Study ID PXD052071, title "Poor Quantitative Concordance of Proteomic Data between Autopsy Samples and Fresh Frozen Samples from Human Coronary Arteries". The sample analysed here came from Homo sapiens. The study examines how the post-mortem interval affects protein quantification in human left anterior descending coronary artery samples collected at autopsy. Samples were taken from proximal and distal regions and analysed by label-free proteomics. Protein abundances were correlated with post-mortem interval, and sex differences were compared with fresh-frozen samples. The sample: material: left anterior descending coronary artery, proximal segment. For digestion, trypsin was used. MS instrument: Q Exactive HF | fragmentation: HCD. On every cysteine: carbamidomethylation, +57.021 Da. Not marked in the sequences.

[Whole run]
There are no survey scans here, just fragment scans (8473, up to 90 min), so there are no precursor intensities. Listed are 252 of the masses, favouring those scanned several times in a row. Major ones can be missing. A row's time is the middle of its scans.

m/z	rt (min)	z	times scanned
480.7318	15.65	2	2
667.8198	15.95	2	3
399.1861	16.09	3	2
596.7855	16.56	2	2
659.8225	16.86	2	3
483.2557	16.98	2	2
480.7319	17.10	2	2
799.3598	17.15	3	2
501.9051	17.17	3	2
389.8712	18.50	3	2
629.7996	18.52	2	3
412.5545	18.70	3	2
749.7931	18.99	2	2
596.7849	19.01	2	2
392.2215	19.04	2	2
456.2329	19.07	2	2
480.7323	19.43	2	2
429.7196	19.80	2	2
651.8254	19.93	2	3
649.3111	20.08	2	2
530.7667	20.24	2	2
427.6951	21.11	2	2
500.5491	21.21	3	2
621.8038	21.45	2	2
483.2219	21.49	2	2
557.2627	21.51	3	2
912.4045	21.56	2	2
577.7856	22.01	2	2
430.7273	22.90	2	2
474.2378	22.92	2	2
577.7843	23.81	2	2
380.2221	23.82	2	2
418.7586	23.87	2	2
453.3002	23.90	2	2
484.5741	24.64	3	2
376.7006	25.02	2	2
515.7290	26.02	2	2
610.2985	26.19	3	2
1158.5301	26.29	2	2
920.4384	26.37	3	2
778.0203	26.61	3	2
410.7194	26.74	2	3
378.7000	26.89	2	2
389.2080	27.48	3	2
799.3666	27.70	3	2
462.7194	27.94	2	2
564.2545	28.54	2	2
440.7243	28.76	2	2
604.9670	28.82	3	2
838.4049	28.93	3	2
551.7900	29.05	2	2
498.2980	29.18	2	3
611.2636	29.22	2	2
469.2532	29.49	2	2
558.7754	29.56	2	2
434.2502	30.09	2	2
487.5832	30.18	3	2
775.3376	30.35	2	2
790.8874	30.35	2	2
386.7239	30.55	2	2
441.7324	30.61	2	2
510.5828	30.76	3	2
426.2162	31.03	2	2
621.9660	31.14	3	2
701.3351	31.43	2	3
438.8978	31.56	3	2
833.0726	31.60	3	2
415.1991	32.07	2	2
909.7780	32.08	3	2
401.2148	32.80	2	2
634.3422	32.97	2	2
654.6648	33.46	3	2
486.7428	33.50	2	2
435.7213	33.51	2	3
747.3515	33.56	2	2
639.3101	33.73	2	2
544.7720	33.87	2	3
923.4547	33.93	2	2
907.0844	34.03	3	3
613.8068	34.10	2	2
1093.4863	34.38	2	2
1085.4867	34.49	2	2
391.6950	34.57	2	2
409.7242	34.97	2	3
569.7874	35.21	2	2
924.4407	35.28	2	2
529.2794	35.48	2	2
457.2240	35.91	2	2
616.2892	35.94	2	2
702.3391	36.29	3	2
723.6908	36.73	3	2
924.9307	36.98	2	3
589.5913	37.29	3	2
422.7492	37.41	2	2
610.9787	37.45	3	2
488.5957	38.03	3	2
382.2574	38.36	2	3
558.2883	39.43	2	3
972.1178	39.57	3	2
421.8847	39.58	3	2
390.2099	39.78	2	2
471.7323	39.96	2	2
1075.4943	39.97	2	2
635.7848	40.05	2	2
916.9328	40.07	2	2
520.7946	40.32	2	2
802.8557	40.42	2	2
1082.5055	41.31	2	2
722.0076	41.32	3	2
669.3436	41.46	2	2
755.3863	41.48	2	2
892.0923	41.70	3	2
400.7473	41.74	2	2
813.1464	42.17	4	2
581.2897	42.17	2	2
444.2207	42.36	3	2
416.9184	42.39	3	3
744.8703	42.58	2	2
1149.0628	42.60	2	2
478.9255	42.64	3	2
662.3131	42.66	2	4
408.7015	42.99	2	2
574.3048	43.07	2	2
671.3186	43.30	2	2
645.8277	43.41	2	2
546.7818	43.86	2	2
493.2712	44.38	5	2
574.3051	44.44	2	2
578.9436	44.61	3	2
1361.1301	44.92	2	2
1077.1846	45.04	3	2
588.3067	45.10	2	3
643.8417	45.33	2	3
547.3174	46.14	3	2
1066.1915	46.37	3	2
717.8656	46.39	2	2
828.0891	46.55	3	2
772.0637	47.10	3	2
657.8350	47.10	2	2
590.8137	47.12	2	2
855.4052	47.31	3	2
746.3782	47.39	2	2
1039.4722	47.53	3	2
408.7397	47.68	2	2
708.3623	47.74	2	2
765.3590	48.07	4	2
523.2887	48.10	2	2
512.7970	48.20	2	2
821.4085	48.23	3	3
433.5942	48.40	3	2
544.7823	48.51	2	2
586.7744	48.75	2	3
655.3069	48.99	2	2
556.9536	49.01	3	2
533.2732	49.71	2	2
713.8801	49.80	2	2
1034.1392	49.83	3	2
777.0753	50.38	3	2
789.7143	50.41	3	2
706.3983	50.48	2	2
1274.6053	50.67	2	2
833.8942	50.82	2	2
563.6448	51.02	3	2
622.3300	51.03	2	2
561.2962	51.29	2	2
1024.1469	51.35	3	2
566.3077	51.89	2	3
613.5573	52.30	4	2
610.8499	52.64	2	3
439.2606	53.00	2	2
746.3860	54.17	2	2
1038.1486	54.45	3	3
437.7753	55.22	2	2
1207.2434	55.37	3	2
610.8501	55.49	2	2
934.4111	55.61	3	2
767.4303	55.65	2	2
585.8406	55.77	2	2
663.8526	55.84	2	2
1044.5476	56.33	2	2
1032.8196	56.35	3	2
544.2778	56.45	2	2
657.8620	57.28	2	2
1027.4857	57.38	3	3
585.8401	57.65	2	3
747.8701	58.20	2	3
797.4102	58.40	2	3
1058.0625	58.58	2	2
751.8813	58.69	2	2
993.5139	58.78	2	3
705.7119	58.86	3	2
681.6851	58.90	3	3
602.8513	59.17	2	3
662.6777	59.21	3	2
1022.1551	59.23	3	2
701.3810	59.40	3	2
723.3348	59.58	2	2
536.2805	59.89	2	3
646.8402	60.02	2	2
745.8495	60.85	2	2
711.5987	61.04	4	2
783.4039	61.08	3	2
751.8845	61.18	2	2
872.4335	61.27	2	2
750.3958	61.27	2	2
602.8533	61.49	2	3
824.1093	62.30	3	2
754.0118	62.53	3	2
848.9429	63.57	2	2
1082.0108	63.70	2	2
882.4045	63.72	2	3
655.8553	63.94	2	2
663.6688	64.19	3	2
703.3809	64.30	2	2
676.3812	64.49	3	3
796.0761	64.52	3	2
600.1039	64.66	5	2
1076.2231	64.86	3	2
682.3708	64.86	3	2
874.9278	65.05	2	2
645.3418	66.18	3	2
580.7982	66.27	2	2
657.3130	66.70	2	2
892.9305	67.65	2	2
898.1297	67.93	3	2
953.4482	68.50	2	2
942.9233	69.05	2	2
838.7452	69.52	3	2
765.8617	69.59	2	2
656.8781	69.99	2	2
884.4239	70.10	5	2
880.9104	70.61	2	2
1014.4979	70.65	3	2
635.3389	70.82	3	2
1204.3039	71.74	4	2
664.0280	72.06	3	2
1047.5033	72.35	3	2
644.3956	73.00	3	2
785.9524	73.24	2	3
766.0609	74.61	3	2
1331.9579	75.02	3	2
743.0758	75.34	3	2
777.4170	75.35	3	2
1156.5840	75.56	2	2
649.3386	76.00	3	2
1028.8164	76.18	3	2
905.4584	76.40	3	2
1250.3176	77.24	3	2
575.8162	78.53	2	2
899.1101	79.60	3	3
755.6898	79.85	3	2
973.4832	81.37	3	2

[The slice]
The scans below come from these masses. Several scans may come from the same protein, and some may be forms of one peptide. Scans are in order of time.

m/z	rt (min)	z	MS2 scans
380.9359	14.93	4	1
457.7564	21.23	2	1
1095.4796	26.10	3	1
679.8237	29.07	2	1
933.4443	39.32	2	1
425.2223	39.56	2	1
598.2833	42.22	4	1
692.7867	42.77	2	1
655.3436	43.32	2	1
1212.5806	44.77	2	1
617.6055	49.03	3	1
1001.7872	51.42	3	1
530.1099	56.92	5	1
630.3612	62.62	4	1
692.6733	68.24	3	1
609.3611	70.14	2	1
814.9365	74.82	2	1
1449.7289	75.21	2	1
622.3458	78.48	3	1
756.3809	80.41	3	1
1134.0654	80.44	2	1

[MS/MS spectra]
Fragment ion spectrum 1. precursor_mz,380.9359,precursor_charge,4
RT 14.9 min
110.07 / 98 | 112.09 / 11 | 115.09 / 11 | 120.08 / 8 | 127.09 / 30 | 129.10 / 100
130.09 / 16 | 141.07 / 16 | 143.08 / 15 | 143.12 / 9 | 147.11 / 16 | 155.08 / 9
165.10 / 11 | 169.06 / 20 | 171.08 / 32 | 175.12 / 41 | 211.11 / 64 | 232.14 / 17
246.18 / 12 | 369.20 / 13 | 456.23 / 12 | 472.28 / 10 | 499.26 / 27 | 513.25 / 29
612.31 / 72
Potential peptides: {"EGPP[Oxidation]GLRGDP[Oxidation]GSHGR": 0.35, "something unlisted": 0.65}
Protein: Collagen alpha-2(V) chain (COL5A2, P05997), if the peptide is right
Annotated peaks:
m/z 175.12: y1
m/z 232.14: y2
m/z 369.20: y3
m/z 456.23: y4
m/z 513.25: y5
m/z 169.06: b2-H2O
m/z 612.31: int P[Oxidation]GLRGD
m/z 110.07: immonium H
m/z 112.09: immonium R-NH3

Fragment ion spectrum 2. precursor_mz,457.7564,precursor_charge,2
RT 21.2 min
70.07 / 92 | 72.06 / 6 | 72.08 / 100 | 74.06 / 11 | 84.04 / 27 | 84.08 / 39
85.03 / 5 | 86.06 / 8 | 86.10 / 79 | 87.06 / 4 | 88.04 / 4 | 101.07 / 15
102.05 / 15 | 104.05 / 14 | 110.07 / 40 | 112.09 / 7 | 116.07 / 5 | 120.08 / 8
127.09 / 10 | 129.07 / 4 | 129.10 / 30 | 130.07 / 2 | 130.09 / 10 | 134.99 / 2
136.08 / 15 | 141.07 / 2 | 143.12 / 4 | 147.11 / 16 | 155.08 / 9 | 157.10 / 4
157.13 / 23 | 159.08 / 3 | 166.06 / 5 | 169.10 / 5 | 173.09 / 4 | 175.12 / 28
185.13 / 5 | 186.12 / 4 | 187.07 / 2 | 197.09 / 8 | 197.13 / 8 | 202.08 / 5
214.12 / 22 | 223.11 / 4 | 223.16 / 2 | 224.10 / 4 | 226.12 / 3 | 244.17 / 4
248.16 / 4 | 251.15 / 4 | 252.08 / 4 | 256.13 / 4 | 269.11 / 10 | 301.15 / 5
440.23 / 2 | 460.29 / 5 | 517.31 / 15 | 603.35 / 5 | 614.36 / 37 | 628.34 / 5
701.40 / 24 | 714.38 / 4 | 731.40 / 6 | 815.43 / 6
Potential peptides: {"VNSPGTLAR": 0.99}
Protein: Smoothelin (SMTN, P53814)
Annotated peaks:
m/z 175.12: y1
m/z 460.29: y4
m/z 517.31: y5
m/z 614.36: y6
m/z 701.40: y7
m/z 815.43: y8
m/z 214.12: b2
m/z 301.15: b3
m/z 197.09: b2-NH3
m/z 186.12: a2
m/z 127.09: int PG-CO
m/z 141.07: int GT-H2O
m/z 155.08: int PG
m/z 157.13: int LA-CO
m/z 159.08: int GT
m/z 185.13: int LA
m/z 202.08: int NS
m/z 256.13: int PGT
m/z 70.07: immonium P
m/z 72.08: immonium V
m/z 74.06: immonium T
m/z 86.10: immonium L/I
m/z 87.06: immonium N
m/z 112.09: immonium R-NH3

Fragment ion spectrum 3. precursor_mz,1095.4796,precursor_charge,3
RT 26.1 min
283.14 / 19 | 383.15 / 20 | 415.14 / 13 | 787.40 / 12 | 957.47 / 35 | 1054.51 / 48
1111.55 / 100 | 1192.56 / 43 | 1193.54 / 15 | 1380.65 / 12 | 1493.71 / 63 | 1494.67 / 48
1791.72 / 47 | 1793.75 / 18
Potential peptides: {"GPAGPP[Oxidation]GGP[Oxidation]GDKGDP[Oxidation]GEDGQP[Oxidation]GPDGPP[Oxidation]GPAGTTGQR": 0.30, "something unlisted": 0.70}
Protein: Collagen alpha-2(V) chain (COL5A2, P05997), if the peptide is right
Annotated peaks:
m/z 787.40: y8
m/z 957.47: y10
m/z 1054.51: y11
m/z 1111.55: y12
m/z 1380.65: y15
m/z 1493.71: y16
m/z 283.14: b4
m/z 1791.72: b20
m/z 383.15: int P[Oxidation]GPD
m/z 415.14: int DP[Oxidation]GE

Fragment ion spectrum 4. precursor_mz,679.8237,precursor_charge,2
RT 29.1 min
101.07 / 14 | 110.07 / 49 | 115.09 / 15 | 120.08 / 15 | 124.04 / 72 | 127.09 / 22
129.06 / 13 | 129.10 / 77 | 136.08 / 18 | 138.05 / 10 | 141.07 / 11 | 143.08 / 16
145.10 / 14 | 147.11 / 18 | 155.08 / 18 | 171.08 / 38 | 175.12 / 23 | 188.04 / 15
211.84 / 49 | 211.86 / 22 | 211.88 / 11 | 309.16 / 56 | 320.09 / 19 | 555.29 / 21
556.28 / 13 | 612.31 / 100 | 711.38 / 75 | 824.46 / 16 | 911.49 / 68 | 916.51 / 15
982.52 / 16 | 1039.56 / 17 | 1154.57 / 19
Potential peptides: {"GM[Oxidation]DGASIVGP[Oxidation]P[Oxidation]GPR": 0.35, "GM[Oxidation]DGASIVGPP[Oxidation]GP[Oxidation]R": 0.35, "something unlisted": 0.30}
Positional isomers that this scan does not fully resolve.
Protein: Collagen alpha-1(XV) chain (COL15A1, P39059), if the peptide is right
Annotated peaks under the best match:
m/z 175.12: y1
m/z 555.29: y5
m/z 612.31: y6
m/z 711.38: y7
m/z 824.46: y8
m/z 911.49: y9
m/z 982.52: y10
m/z 1039.56: y11
m/z 1154.57: y12
m/z 320.09: b3
m/z 141.07: b2-CH4SO

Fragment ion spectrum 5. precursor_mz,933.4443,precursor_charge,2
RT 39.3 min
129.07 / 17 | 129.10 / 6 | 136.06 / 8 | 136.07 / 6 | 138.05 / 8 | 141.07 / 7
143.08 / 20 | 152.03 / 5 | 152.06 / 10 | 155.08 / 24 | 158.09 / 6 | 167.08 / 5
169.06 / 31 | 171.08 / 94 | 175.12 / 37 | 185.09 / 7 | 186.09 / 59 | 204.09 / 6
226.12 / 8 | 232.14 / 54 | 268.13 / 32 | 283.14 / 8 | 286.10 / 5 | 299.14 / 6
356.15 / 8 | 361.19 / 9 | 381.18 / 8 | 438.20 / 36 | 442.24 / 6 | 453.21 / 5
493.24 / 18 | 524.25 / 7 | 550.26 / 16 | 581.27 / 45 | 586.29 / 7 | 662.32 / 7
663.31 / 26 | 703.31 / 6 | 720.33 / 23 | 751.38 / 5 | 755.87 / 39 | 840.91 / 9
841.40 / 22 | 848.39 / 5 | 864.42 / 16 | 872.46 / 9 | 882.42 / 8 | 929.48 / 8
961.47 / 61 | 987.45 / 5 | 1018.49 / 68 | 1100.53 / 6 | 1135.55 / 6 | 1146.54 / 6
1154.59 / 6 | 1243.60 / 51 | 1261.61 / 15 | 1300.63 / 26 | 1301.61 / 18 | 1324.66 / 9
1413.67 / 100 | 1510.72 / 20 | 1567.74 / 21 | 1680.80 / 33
Potential peptides: unassigned

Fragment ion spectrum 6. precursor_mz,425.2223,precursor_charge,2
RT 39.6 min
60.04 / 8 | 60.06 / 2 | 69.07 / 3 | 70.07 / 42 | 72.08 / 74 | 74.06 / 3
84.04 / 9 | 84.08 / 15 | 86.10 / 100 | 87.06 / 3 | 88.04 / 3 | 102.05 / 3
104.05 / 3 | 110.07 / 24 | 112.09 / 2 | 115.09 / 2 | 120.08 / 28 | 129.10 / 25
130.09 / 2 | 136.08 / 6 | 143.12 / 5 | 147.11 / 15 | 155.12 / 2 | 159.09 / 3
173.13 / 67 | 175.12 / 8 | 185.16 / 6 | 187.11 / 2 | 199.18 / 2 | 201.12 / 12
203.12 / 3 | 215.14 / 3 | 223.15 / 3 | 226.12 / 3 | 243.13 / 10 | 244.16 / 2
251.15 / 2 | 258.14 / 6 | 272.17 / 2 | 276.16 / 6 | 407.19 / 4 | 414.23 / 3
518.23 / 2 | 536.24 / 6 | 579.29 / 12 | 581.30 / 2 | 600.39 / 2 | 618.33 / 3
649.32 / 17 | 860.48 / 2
Potential peptides: {"SLLEMEK": 0.99}
Protein: Protein phosphatase 1 regulatory subunit 12A (PPP1R12A, O14974)
Annotated peaks:
m/z 147.11: y1
m/z 276.16: y2
m/z 407.19: y3
m/z 536.24: y4
m/z 649.32: y5
m/z 201.12: b2
m/z 129.10: y1-H2O
m/z 130.09: y1-NH3
m/z 258.14: y2-H2O
m/z 518.23: y4-H2O
m/z 60.04: a1
m/z 173.13: a2
m/z 215.14: int LE-CO
m/z 243.13: int LE
m/z 84.04: immonium E-H2O
m/z 84.08: immonium K-NH3
m/z 86.10: immonium L/I
m/z 102.05: immonium E
m/z 104.05: immonium M

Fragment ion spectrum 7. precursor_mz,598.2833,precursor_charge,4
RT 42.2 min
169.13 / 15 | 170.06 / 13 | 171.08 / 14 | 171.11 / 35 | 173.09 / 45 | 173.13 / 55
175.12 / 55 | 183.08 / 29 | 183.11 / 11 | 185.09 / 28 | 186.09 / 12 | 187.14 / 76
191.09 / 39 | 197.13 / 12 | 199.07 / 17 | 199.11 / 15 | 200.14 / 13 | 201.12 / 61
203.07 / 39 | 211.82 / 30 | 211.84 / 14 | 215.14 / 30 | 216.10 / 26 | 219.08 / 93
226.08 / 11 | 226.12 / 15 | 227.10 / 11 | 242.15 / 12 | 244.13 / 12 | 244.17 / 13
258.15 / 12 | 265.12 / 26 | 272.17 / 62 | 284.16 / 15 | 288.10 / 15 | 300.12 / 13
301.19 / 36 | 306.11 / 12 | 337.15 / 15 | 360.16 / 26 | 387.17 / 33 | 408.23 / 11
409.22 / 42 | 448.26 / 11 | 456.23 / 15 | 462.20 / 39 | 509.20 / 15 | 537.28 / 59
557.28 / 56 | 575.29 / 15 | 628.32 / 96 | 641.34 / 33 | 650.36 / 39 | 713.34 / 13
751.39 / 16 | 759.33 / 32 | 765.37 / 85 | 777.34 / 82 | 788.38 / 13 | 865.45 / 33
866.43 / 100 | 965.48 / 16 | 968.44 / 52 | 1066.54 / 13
Potential peptides: {"M[Oxidation]ASVGLSDIAM[Oxidation]DTTVTHATSHGR": 0.99}
Protein: Basement membrane-specific heparan sulfate proteoglycan core protein (HSPG2, P98160)
Annotated peaks:
m/z 175.12: y1
m/z 456.23: y4
m/z 557.28: y5
m/z 628.32: y6
m/z 765.37: y7
m/z 866.43: y8
m/z 965.48: y9
m/z 1066.54: y10
m/z 219.08: b2
m/z 306.11: b3
m/z 462.20: b5
m/z 575.29: b6
m/z 777.34: b8
m/z 288.10: b3-H2O
m/z 387.17: b4-H2O
m/z 759.33: b8-H2O
m/z 191.09: a2
m/z 226.12: int SVG-H2O
m/z 244.13: int SVG
m/z 258.15: int ASV
m/z 409.22: int VTHA

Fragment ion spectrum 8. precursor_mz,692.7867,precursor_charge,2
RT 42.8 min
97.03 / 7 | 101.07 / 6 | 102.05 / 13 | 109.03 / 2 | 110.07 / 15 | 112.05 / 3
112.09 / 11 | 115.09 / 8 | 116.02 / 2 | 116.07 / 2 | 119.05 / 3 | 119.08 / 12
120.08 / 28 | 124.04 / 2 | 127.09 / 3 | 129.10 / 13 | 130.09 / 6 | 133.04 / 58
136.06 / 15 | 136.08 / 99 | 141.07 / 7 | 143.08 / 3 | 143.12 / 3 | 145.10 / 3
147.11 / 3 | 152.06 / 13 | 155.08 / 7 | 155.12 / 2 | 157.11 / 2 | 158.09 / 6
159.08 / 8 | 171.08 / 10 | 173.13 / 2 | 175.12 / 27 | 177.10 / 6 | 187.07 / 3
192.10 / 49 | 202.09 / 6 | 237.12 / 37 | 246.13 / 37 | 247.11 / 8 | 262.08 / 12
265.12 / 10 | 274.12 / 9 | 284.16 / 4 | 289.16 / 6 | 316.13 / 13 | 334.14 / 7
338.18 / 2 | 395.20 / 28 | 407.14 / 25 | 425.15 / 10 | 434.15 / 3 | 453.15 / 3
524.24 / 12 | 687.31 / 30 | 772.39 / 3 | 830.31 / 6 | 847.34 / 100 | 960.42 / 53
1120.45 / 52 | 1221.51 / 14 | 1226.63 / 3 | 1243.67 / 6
Potential peptides: {"YTCICYEGYR": 0.99}
Protein: Latent-transforming growth factor beta-binding protein 1 (LTBP1, Q14766)
Annotated peaks:
m/z 175.12: y1
m/z 338.18: y2
m/z 395.20: y3
m/z 524.24: y4
m/z 687.31: y5
m/z 847.34: y6
m/z 960.42: y7
m/z 1120.45: y8
m/z 1221.51: y9
m/z 265.12: b2
m/z 425.15: b3
m/z 157.11: y1-H2O
m/z 158.09: y1-NH3
m/z 830.31: y6-NH3
m/z 247.11: b2-H2O
m/z 407.14: b3-H2O
m/z 237.12: a2
m/z 159.08: int EG-CO
m/z 187.07: int EG
m/z 246.13: int CI-CO
m/z 262.08: int TC
m/z 274.12: int CI
m/z 434.15: int CIC
m/z 453.15: int CYE
m/z 102.05: immonium E
m/z 112.09: immonium R-NH3
m/z 133.04: immonium C(cam)
m/z 136.08: immonium Y

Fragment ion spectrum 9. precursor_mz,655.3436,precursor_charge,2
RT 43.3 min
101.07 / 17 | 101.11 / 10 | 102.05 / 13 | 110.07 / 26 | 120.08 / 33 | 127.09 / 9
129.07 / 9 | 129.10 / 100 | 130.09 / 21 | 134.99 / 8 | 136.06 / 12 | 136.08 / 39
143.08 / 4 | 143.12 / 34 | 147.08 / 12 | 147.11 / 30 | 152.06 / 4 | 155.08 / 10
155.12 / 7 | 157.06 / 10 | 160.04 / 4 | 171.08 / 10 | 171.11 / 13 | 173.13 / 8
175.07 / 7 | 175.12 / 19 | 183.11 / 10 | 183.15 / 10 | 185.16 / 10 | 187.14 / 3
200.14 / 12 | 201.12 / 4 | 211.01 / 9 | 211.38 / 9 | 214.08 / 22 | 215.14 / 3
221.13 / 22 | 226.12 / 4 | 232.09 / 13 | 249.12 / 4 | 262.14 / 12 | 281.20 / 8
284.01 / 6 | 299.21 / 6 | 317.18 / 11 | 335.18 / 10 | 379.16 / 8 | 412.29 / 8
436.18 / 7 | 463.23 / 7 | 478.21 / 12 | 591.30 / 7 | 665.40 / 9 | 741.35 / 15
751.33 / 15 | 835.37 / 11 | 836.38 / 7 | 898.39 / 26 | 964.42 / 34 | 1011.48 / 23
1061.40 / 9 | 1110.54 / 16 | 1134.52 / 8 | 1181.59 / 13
Potential peptides: {"KAVLFCLSEDK": 0.99}
Protein: Cofilin-1 (CFL1, P23528)
Annotated peaks:
m/z 147.11: y1
m/z 262.14: y2
m/z 478.21: y4
m/z 591.30: y5
m/z 751.33: y6
m/z 898.39: y7
m/z 1011.48: y8
m/z 1110.54: y9
m/z 1181.59: y10
m/z 200.14: b2
m/z 299.21: b3
m/z 412.29: b4
m/z 129.10: y1-H2O
m/z 130.09: y1-NH3
m/z 183.11: b2-NH3
m/z 281.20: b3-H2O
m/z 101.11: a1
m/z 102.05: immonium E
m/z 120.08: immonium F

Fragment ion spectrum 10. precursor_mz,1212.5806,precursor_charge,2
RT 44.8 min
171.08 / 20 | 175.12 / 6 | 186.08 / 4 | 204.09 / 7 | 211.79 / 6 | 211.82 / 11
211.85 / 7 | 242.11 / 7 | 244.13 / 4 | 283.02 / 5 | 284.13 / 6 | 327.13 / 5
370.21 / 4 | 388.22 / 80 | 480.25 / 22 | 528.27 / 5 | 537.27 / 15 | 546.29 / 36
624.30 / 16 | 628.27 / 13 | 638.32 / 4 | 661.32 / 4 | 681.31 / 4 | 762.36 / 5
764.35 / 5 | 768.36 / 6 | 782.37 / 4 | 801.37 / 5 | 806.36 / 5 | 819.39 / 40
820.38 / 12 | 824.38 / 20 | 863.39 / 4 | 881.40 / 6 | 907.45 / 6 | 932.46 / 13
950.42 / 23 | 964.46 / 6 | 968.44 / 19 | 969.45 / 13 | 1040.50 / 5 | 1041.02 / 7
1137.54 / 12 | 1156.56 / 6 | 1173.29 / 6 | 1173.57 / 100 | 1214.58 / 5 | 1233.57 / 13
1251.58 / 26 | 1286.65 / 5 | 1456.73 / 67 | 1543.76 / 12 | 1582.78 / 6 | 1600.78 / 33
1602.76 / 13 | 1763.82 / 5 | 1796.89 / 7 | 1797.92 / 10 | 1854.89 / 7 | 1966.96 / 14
Potential peptides: {"GETGP[Oxidation]P[Oxidation]GPVGSP[Oxidation]GLP[Oxidation]GAIGTDGTP[Oxidation]GAK": 0.70, "something unlisted": 0.30}
Protein: Collagen alpha-2(V) chain (COL5A2, P05997), if the peptide is right
Annotated peaks:
m/z 388.22: y4
m/z 546.29: y6
m/z 661.32: y7
m/z 762.36: y8
m/z 819.39: y9
m/z 932.46: y10
m/z 1173.57: y13
m/z 1286.65: y14
m/z 1456.73: y16
m/z 1543.76: y17
m/z 1600.78: y18
m/z 1796.89: y20
m/z 1966.96: y22
m/z 1040.50: y23^2
m/z 824.38: b9
m/z 881.40: b10
m/z 968.44: b11
m/z 1251.58: b14
m/z 1763.82: b20
m/z 370.21: y4-H2O
m/z 528.27: y6-H2O
m/z 801.37: y9-H2O
m/z 1156.56: y13-NH3
m/z 1582.78: y18-H2O
m/z 327.13: b4-H2O
m/z 806.36: b9-H2O
m/z 863.39: b10-H2O
m/z 950.42: b11-H2O
m/z 1233.57: b14-H2O
m/z 171.08: int GP[Oxidation]
m/z 242.11: int P[Oxidation]GA
m/z 244.13: int VGS
m/z 284.13: int GP[Oxidation]P[Oxidation]
m/z 480.25: int P[Oxidation]P[Oxidation]GPV
m/z 537.27: int P[Oxidation]P[Oxidation]GPVG

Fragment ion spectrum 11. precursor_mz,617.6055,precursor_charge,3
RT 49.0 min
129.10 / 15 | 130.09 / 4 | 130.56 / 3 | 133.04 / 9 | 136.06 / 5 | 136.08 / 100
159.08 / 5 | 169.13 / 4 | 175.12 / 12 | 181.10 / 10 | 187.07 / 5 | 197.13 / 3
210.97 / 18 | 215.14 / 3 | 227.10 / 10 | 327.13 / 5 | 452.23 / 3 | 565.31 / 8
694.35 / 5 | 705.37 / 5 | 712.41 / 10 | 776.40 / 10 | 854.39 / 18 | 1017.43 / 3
Potential peptides: {"EDKDAQFYCELNYR": 0.90}
Protein: Cell surface glycoprotein MUC18 (MCAM, P43121)
Annotated peaks:
m/z 175.12: y1
m/z 452.23: y3
m/z 565.31: y4
m/z 694.35: y5
m/z 854.39: y6
m/z 1017.43: y7
m/z 159.08: int DA-CO
m/z 187.07: int DA
m/z 133.04: immonium C(cam)
m/z 136.08: immonium Y

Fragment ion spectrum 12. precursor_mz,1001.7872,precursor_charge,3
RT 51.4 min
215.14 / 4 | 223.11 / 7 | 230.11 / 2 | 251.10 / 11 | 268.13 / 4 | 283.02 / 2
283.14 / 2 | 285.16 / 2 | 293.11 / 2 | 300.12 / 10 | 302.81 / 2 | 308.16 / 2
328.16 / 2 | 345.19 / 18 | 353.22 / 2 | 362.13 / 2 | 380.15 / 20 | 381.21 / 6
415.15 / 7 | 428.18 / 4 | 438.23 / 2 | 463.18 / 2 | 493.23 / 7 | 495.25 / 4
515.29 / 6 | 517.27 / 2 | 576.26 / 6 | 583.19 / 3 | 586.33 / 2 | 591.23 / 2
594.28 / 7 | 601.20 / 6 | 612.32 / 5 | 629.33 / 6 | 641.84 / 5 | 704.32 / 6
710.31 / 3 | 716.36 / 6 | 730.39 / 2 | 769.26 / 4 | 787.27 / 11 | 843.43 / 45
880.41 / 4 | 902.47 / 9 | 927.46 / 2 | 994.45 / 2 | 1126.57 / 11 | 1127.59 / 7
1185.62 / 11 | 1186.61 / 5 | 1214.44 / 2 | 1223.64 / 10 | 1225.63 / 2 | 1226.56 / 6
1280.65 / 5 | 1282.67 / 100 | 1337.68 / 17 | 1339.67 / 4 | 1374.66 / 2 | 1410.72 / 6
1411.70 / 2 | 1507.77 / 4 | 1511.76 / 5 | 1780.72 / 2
Potential peptides: {"GEP[Oxidation]GEDGEP[Oxidation]GEQGPQGLGGPP[Oxidation]GLP[Oxidation]GSAGLP[Oxidation]GR": 0.35, "something unlisted": 0.65}
Protein: Collagen alpha-2(VIII) chain (COL8A2, P25067), if the peptide is right
Annotated peaks:
m/z 345.19: y3
m/z 515.29: y5
m/z 586.33: y6
m/z 730.39: y8
m/z 843.43: y9
m/z 1126.57: y12
m/z 1223.64: y13
m/z 612.32: y13^2
m/z 1280.65: y14
m/z 1337.68: y15
m/z 1507.77: y17
m/z 300.12: b3
m/z 601.20: b6
m/z 787.27: b8
m/z 1214.44: b12
m/z 1780.72: b19
m/z 328.16: y3-NH3
m/z 285.16: y6-NH3^2
m/z 583.19: b6-H2O
m/z 769.26: b8-H2O
m/z 268.13: int GPP[Oxidation]
m/z 283.14: int QGP
m/z 381.21: int PP[Oxidation]GL
m/z 415.15: int P[Oxidation]GED
m/z 428.18: int P[Oxidation]GEQ

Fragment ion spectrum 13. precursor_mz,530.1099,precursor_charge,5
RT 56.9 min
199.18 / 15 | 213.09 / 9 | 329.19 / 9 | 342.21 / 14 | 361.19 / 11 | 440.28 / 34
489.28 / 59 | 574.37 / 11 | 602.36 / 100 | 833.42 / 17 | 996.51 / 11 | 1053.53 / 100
Potential peptides: {"KNVFIIGATNRPDIIDPAILRPGR": 0.60, "something unlisted": 0.40}
Protein: Transitional endoplasmic reticulum ATPase (VCP, P55072), if the peptide is right
Annotated peaks:
m/z 329.19: y3
m/z 440.28: y8^2
m/z 342.21: b3
m/z 489.28: b4
m/z 602.36: b5
m/z 574.37: a5
m/z 213.09: int PD
m/z 361.19: int NVF

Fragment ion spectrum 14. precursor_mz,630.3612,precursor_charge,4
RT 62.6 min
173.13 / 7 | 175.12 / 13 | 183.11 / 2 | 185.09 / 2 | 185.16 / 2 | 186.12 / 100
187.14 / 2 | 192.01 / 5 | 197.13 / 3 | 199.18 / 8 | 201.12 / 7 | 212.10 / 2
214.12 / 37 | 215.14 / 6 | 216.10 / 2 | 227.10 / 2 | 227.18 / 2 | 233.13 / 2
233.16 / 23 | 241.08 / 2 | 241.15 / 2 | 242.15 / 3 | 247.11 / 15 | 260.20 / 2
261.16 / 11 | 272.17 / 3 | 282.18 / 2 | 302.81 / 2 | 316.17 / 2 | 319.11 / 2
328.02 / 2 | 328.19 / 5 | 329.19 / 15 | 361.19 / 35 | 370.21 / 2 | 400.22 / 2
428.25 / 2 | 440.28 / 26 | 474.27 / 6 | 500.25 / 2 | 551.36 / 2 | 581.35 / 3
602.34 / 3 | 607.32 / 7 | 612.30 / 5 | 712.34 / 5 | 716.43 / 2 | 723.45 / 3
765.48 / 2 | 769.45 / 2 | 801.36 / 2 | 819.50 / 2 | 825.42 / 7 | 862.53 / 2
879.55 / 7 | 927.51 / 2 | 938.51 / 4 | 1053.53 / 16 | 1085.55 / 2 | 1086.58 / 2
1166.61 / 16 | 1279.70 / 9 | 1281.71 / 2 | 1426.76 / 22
Potential peptides: {"NVFIIGATNRPDIIDPAILRPGR": 0.90}
Protein: Transitional endoplasmic reticulum ATPase (VCP, P55072)
Annotated peaks:
m/z 175.12: y1
m/z 329.19: y3
m/z 879.55: y8
m/z 440.28: y8^2
m/z 214.12: b2
m/z 361.19: b3
m/z 474.27: b4
m/z 581.35: y5-NH3
m/z 862.53: y8-NH3
m/z 186.12: a2
m/z 199.18: int II-CO
m/z 216.10: int TN
m/z 227.18: int II
m/z 233.16: int FI-CO
m/z 242.15: int IGA
m/z 261.16: int FI
m/z 282.18: int PAI
m/z 551.36: int PAILR

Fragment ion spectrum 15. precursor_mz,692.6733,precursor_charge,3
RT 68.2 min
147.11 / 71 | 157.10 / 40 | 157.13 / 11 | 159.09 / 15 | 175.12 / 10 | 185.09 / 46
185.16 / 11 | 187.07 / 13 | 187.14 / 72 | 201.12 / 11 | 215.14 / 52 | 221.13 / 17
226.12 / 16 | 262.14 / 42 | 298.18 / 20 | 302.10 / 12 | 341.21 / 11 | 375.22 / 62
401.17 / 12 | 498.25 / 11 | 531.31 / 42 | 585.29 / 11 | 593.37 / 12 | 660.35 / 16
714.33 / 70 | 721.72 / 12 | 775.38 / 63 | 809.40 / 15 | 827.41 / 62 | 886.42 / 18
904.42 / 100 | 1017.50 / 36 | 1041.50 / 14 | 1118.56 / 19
Potential peptides: {"SPLSAEELMTIEDEGVLDK": 0.99}
Protein: Smoothelin (SMTN, P53814)
Annotated peaks:
m/z 147.11: y1
m/z 262.14: y2
m/z 375.22: y3
m/z 531.31: y5
m/z 660.35: y6
m/z 775.38: y7
m/z 904.42: y8
m/z 1017.50: y9
m/z 1118.56: y10
m/z 185.09: b2
m/z 298.18: b3
m/z 585.29: b6
m/z 714.33: b7
m/z 827.41: b8
m/z 886.42: y8-H2O
m/z 809.40: b8-H2O
m/z 1041.50: b10-H2O
m/z 157.10: a2
m/z 187.07: int EG
m/z 187.14: int TI-CO
m/z 201.12: int LS
m/z 215.14: int TI
m/z 302.10: int DEG
m/z 401.17: int DEGV
m/z 498.25: int PLSAE

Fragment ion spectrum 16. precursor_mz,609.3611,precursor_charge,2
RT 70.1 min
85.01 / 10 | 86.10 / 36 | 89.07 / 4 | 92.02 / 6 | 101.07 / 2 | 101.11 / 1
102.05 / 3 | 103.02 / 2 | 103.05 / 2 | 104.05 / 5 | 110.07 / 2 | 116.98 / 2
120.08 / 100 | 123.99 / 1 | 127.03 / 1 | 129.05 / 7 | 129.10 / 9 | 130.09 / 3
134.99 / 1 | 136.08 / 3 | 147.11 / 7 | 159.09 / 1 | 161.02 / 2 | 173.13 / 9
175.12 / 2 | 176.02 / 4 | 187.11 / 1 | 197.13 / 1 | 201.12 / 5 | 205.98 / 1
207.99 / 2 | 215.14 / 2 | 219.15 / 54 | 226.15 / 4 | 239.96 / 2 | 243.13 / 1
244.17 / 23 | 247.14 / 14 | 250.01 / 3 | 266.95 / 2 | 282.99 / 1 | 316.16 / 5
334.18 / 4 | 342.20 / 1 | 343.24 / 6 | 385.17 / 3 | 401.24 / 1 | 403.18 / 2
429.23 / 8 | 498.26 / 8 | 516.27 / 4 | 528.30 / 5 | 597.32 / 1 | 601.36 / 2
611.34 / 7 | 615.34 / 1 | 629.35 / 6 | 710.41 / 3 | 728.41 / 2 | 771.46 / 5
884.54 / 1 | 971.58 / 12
Potential peptides: {"FVSISDLLVPK": 0.99}
Protein: Rab GDP dissociation inhibitor beta (GDI2, P50395)
Annotated peaks:
m/z 147.11: y1
m/z 244.17: y2
m/z 343.24: y3
m/z 771.46: y7
m/z 884.54: y8
m/z 971.58: y9
m/z 247.14: b2
m/z 334.18: b3
m/z 129.10: y1-H2O
m/z 130.09: y1-NH3
m/z 226.15: y2-H2O
m/z 219.15: a2
m/z 173.13: int SI-CO
m/z 187.11: int VS
m/z 197.13: int VP
m/z 201.12: int SI
m/z 342.20: int DLL
m/z 403.18: int SISD
m/z 429.23: int ISDL
m/z 86.10: immonium L/I
m/z 101.11: immonium K
m/z 120.08: immonium F

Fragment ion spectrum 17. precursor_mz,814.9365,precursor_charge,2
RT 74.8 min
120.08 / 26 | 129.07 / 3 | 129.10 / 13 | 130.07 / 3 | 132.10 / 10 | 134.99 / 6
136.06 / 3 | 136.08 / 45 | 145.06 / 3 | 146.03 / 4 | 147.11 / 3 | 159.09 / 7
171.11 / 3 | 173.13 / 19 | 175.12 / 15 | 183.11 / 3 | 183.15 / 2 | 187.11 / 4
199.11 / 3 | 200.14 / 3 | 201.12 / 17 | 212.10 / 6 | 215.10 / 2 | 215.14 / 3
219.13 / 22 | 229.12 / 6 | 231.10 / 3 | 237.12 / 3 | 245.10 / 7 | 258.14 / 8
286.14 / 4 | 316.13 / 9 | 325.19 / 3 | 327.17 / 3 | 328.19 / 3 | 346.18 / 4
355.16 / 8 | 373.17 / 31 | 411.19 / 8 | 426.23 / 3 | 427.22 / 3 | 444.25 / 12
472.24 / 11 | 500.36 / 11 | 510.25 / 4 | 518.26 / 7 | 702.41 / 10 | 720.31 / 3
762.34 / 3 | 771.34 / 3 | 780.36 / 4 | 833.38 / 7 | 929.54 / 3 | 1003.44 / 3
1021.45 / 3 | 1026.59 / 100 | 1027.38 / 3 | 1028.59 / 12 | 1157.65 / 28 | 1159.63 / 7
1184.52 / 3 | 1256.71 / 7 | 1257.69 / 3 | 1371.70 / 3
Potential peptides: {"SGLDVMPNISDVLLR": 0.99}
Protein: Inositol 1,4,5-triphosphate receptor associated 1 (IRAG1, Q9Y6F6)
Annotated peaks:
m/z 175.12: y1
m/z 500.36: y4
m/z 702.41: y6
m/z 929.54: y8
m/z 1026.59: y9
m/z 1157.65: y10
m/z 1256.71: y11
m/z 145.06: b2
m/z 258.14: b3
m/z 373.17: b4
m/z 472.24: b5
m/z 355.16: b4-H2O
m/z 444.25: a5
m/z 171.11: int GL
m/z 173.13: int IS-CO
m/z 183.11: int IS-H2O
m/z 201.12: int IS
m/z 212.10: int PN
m/z 229.12: int LD
m/z 286.14: int GLD
m/z 325.19: int PNI
m/z 328.19: int LDV

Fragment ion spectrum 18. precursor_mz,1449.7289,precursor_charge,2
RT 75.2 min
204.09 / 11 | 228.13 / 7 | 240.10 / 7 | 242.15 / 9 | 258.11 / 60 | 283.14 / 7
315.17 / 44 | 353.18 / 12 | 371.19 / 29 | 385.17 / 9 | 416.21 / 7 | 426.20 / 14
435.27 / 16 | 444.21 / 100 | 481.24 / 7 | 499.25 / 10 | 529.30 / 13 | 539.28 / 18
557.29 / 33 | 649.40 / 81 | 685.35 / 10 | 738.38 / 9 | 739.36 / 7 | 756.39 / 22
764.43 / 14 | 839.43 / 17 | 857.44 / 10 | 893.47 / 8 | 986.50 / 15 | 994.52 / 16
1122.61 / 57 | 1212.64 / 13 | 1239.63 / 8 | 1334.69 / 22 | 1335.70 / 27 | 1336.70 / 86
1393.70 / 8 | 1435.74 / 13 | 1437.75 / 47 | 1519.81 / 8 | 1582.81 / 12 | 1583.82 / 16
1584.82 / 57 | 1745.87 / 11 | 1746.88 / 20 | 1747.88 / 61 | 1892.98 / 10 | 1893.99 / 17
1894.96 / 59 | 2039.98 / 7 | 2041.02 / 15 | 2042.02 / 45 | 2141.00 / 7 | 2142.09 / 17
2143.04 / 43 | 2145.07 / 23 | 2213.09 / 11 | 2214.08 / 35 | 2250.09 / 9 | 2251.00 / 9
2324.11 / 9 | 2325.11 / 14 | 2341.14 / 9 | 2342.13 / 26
Potential peptides: {"SVQEIQATFFYFTPN[Deamidated]KTEDTIFLR isolated at M+2": 0.90}
Protein: Alpha-1-acid glycoprotein 1 (ORM1, P02763) (or a close relative)
Annotated peaks:
m/z 435.27: y3
m/z 649.40: y5
m/z 764.43: y6
m/z 893.47: y7
m/z 994.52: y8
m/z 1122.61: y9
m/z 1334.69: y11
m/z 1435.74: y12
m/z 1582.81: y13
m/z 1745.87: y14
m/z 315.17: b3
m/z 444.21: b4
m/z 557.29: b5
m/z 685.35: b6
m/z 756.39: b7
m/z 857.44: b8
m/z 426.20: b4-H2O
m/z 539.28: b5-H2O
m/z 738.38: b7-H2O
m/z 739.36: b7-NH3
m/z 839.43: b8-H2O
m/z 986.50: b9-H2O
m/z 416.21: a4
m/z 529.30: a5
m/z 353.18: int QEI-H2O
m/z 371.19: int QEI
m/z 499.25: int QEIQ
m/z 1335.70: y11 iso1
m/z 1336.70: y11 iso2
m/z 1583.82: y13 iso1
m/z 1584.82: y13 iso2
m/z 1746.88: y14 iso1
m/z 1747.88: y14 iso2

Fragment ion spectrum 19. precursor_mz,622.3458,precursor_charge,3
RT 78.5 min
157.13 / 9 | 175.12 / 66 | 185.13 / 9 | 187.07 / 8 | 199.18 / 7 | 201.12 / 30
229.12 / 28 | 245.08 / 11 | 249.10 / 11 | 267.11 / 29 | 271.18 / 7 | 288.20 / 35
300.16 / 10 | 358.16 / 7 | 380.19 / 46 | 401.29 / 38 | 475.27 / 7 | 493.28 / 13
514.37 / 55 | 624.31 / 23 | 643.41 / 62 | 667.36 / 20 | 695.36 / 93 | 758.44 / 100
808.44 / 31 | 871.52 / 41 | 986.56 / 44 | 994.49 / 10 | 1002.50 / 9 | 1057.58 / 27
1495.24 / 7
Potential peptides: {"EHLLMALADLDELLIR": 0.99}
Protein: Basement membrane-specific heparan sulfate proteoglycan core protein (HSPG2, P98160)
Annotated peaks:
m/z 175.12: y1
m/z 288.20: y2
m/z 401.29: y3
m/z 514.37: y4
m/z 643.41: y5
m/z 758.44: y6
m/z 871.52: y7
m/z 986.56: y8
m/z 1057.58: y9
m/z 267.11: b2
m/z 380.19: b3
m/z 493.28: b4
m/z 624.31: b5
m/z 695.36: b6
m/z 808.44: b7
m/z 994.49: b9
m/z 271.18: y2-NH3
m/z 249.10: b2-H2O
m/z 475.27: b4-H2O
m/z 667.36: a6
m/z 157.13: int AL-CO
m/z 185.13: int AL
m/z 187.07: int AD
m/z 201.12: int DL-CO
m/z 229.12: int DL
m/z 245.08: int DE
m/z 300.16: int LAD
m/z 358.16: int LDE

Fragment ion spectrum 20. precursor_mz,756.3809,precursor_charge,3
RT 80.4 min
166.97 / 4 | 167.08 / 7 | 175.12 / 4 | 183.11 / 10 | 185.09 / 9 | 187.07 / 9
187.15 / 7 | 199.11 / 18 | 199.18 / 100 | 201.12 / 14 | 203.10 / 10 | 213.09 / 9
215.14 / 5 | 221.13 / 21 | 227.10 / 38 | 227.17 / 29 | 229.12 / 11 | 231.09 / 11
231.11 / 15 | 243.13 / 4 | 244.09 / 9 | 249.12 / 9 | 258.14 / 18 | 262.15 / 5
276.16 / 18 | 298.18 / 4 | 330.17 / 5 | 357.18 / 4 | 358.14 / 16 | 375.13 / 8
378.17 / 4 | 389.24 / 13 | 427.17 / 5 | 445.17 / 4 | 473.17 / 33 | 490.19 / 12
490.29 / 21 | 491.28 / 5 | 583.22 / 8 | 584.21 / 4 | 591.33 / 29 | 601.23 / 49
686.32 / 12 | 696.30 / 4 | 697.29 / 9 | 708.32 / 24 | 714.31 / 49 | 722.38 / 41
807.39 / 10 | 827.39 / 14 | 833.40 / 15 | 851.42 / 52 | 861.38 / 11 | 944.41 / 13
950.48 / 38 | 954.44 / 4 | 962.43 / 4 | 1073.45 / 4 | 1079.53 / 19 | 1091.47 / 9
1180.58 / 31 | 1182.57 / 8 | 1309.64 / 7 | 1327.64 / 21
Potential peptides: {"LIPEMDQIFTEVEMTTLEK": 0.99}
Protein: Hypoxia up-regulated protein 1 (HYOU1, Q9Y4L1)
Annotated peaks:
m/z 276.16: y2
m/z 389.24: y3
m/z 490.29: y4
m/z 591.33: y5
m/z 722.38: y6
m/z 851.42: y7
m/z 950.48: y8
m/z 1079.53: y9
m/z 1180.58: y10
m/z 1327.64: y11
m/z 227.17: b2
m/z 827.39: b7
m/z 258.14: y2-H2O
m/z 833.40: y7-H2O
m/z 1309.64: y11-H2O
m/z 199.18: a2
m/z 185.09: int TT-H2O
m/z 187.15: int TL-CO
m/z 199.11: int PE-CO
m/z 201.12: int EV-CO
m/z 203.10: int TT
m/z 215.14: int TL
m/z 221.13: int FT-CO
m/z 227.10: int PE
m/z 229.12: int EV
m/z 231.11: int FT-H2O
m/z 243.13: int LE
m/z 244.09: int DQ
m/z 249.12: int FT
m/z 330.17: int TEV
m/z 357.18: int DQI
m/z 358.14: int PEM
m/z 375.13: int MDQ
m/z 473.17: int PEMD
m/z 601.23: int PEMDQ
m/z 714.31: int PEMDQI

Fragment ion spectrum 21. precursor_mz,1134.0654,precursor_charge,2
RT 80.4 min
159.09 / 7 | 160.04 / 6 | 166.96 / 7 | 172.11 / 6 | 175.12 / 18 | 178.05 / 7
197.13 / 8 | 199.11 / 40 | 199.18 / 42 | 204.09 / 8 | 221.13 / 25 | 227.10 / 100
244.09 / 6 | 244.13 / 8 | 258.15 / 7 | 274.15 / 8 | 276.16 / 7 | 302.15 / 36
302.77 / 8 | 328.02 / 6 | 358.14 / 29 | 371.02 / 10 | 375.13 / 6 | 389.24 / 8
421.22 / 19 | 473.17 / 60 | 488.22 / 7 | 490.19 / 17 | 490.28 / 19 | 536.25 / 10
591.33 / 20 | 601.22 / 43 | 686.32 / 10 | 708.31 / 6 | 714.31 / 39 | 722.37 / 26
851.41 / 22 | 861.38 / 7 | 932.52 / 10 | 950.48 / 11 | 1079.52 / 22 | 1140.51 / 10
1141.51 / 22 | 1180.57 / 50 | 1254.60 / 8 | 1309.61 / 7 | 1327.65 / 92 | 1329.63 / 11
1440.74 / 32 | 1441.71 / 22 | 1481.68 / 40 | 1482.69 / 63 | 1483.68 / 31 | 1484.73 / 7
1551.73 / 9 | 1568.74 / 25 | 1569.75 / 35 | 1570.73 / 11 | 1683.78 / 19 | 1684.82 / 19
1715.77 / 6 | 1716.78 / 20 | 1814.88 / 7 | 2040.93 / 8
Same neutral mass as scan 20, at another charge and at about the same time. The peaks in common include scan 20's y4, y5, y6, y7, y8, y9, y10 and y11.
Potential peptides: {"LIPEMDQIFTEVEMTTLEK": 0.99}
Protein: Hypoxia up-regulated protein 1 (HYOU1, Q9Y4L1)
Annotated peaks:
m/z 276.16: y2
m/z 389.24: y3
m/z 490.28: y4
m/z 591.33: y5
m/z 722.37: y6
m/z 851.41: y7
m/z 950.48: y8
m/z 1079.52: y9
m/z 1180.57: y10
m/z 1327.65: y11
m/z 1440.74: y12
m/z 1683.78: y14
m/z 1814.88: y15
m/z 2040.93: y17
m/z 258.15: y2-H2O
m/z 1309.61: y11-H2O
m/z 199.18: a2
m/z 358.14: int PEM
m/z 375.13: int MDQ
m/z 473.17: int PEMD
m/z 601.22: int PEMDQ
m/z 714.31: int PEMDQI

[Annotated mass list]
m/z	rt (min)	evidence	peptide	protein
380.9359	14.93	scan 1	EGPP[Oxidation]GLRGDP[Oxidation]GSHGR (only a guess)	COL5A2, if the peptide is right
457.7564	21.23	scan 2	VNSPGTLAR	SMTN
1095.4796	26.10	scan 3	GPAGPP[Oxidation]GGP[Oxidation]GDKGDP[Oxidation]GEDGQP[Oxidation]GPDGPP[Oxidation]GPAGTTGQR (only a guess)	COL5A2, if the peptide is right
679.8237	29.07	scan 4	GM[Oxidation]DGASIVGP[Oxidation]P[Oxidation]GPR (only a guess)	COL15A1, if the peptide is right
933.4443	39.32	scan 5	unknown	-
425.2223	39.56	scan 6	SLLEMEK	PPP1R12A
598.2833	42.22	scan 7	M[Oxidation]ASVGLSDIAM[Oxidation]DTTVTHATSHGR	HSPG2
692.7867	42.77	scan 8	YTCICYEGYR	LTBP1
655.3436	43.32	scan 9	KAVLFCLSEDK	CFL1
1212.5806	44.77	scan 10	GETGP[Oxidation]P[Oxidation]GPVGSP[Oxidation]GLP[Oxidation]GAIGTDGTP[Oxidation]GAK (uncertain)	COL5A2, if the peptide is right
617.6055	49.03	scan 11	EDKDAQFYCELNYR	MCAM
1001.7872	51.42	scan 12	GEP[Oxidation]GEDGEP[Oxidation]GEQGPQGLGGPP[Oxidation]GLP[Oxidation]GSAGLP[Oxidation]GR (only a guess)	COL8A2, if the peptide is right
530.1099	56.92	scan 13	KNVFIIGATNRPDIIDPAILRPGR (uncertain)	VCP, if the peptide is right
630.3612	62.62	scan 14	NVFIIGATNRPDIIDPAILRPGR	VCP
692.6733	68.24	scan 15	SPLSAEELMTIEDEGVLDK	SMTN
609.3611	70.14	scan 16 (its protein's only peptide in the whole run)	FVSISDLLVPK	GDI2 (rests on one peptide)
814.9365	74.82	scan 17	SGLDVMPNISDVLLR	IRAG1
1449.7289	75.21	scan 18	SVQEIQATFFYFTPN[Deamidated]KTEDTIFLR isolated at M+2	ORM1 (or a close relative)
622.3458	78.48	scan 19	EHLLMALADLDELLIR	HSPG2
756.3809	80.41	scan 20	LIPEMDQIFTEVEMTTLEK	HYOU1
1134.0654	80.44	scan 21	LIPEMDQIFTEVEMTTLEK	HYOU1

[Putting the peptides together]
- Scans 2 and 15: 2 peptides of Smoothelin (SMTN, P53814). These scans cover residues 512-520 and 576-594 of its 917 residues.
- Scans 7 and 19: 2 peptides of Basement membrane-specific heparan sulfate proteoglycan core protein (HSPG2, P98160). These scans cover residues 702-724 and 1479-1494 of its 4391 residues.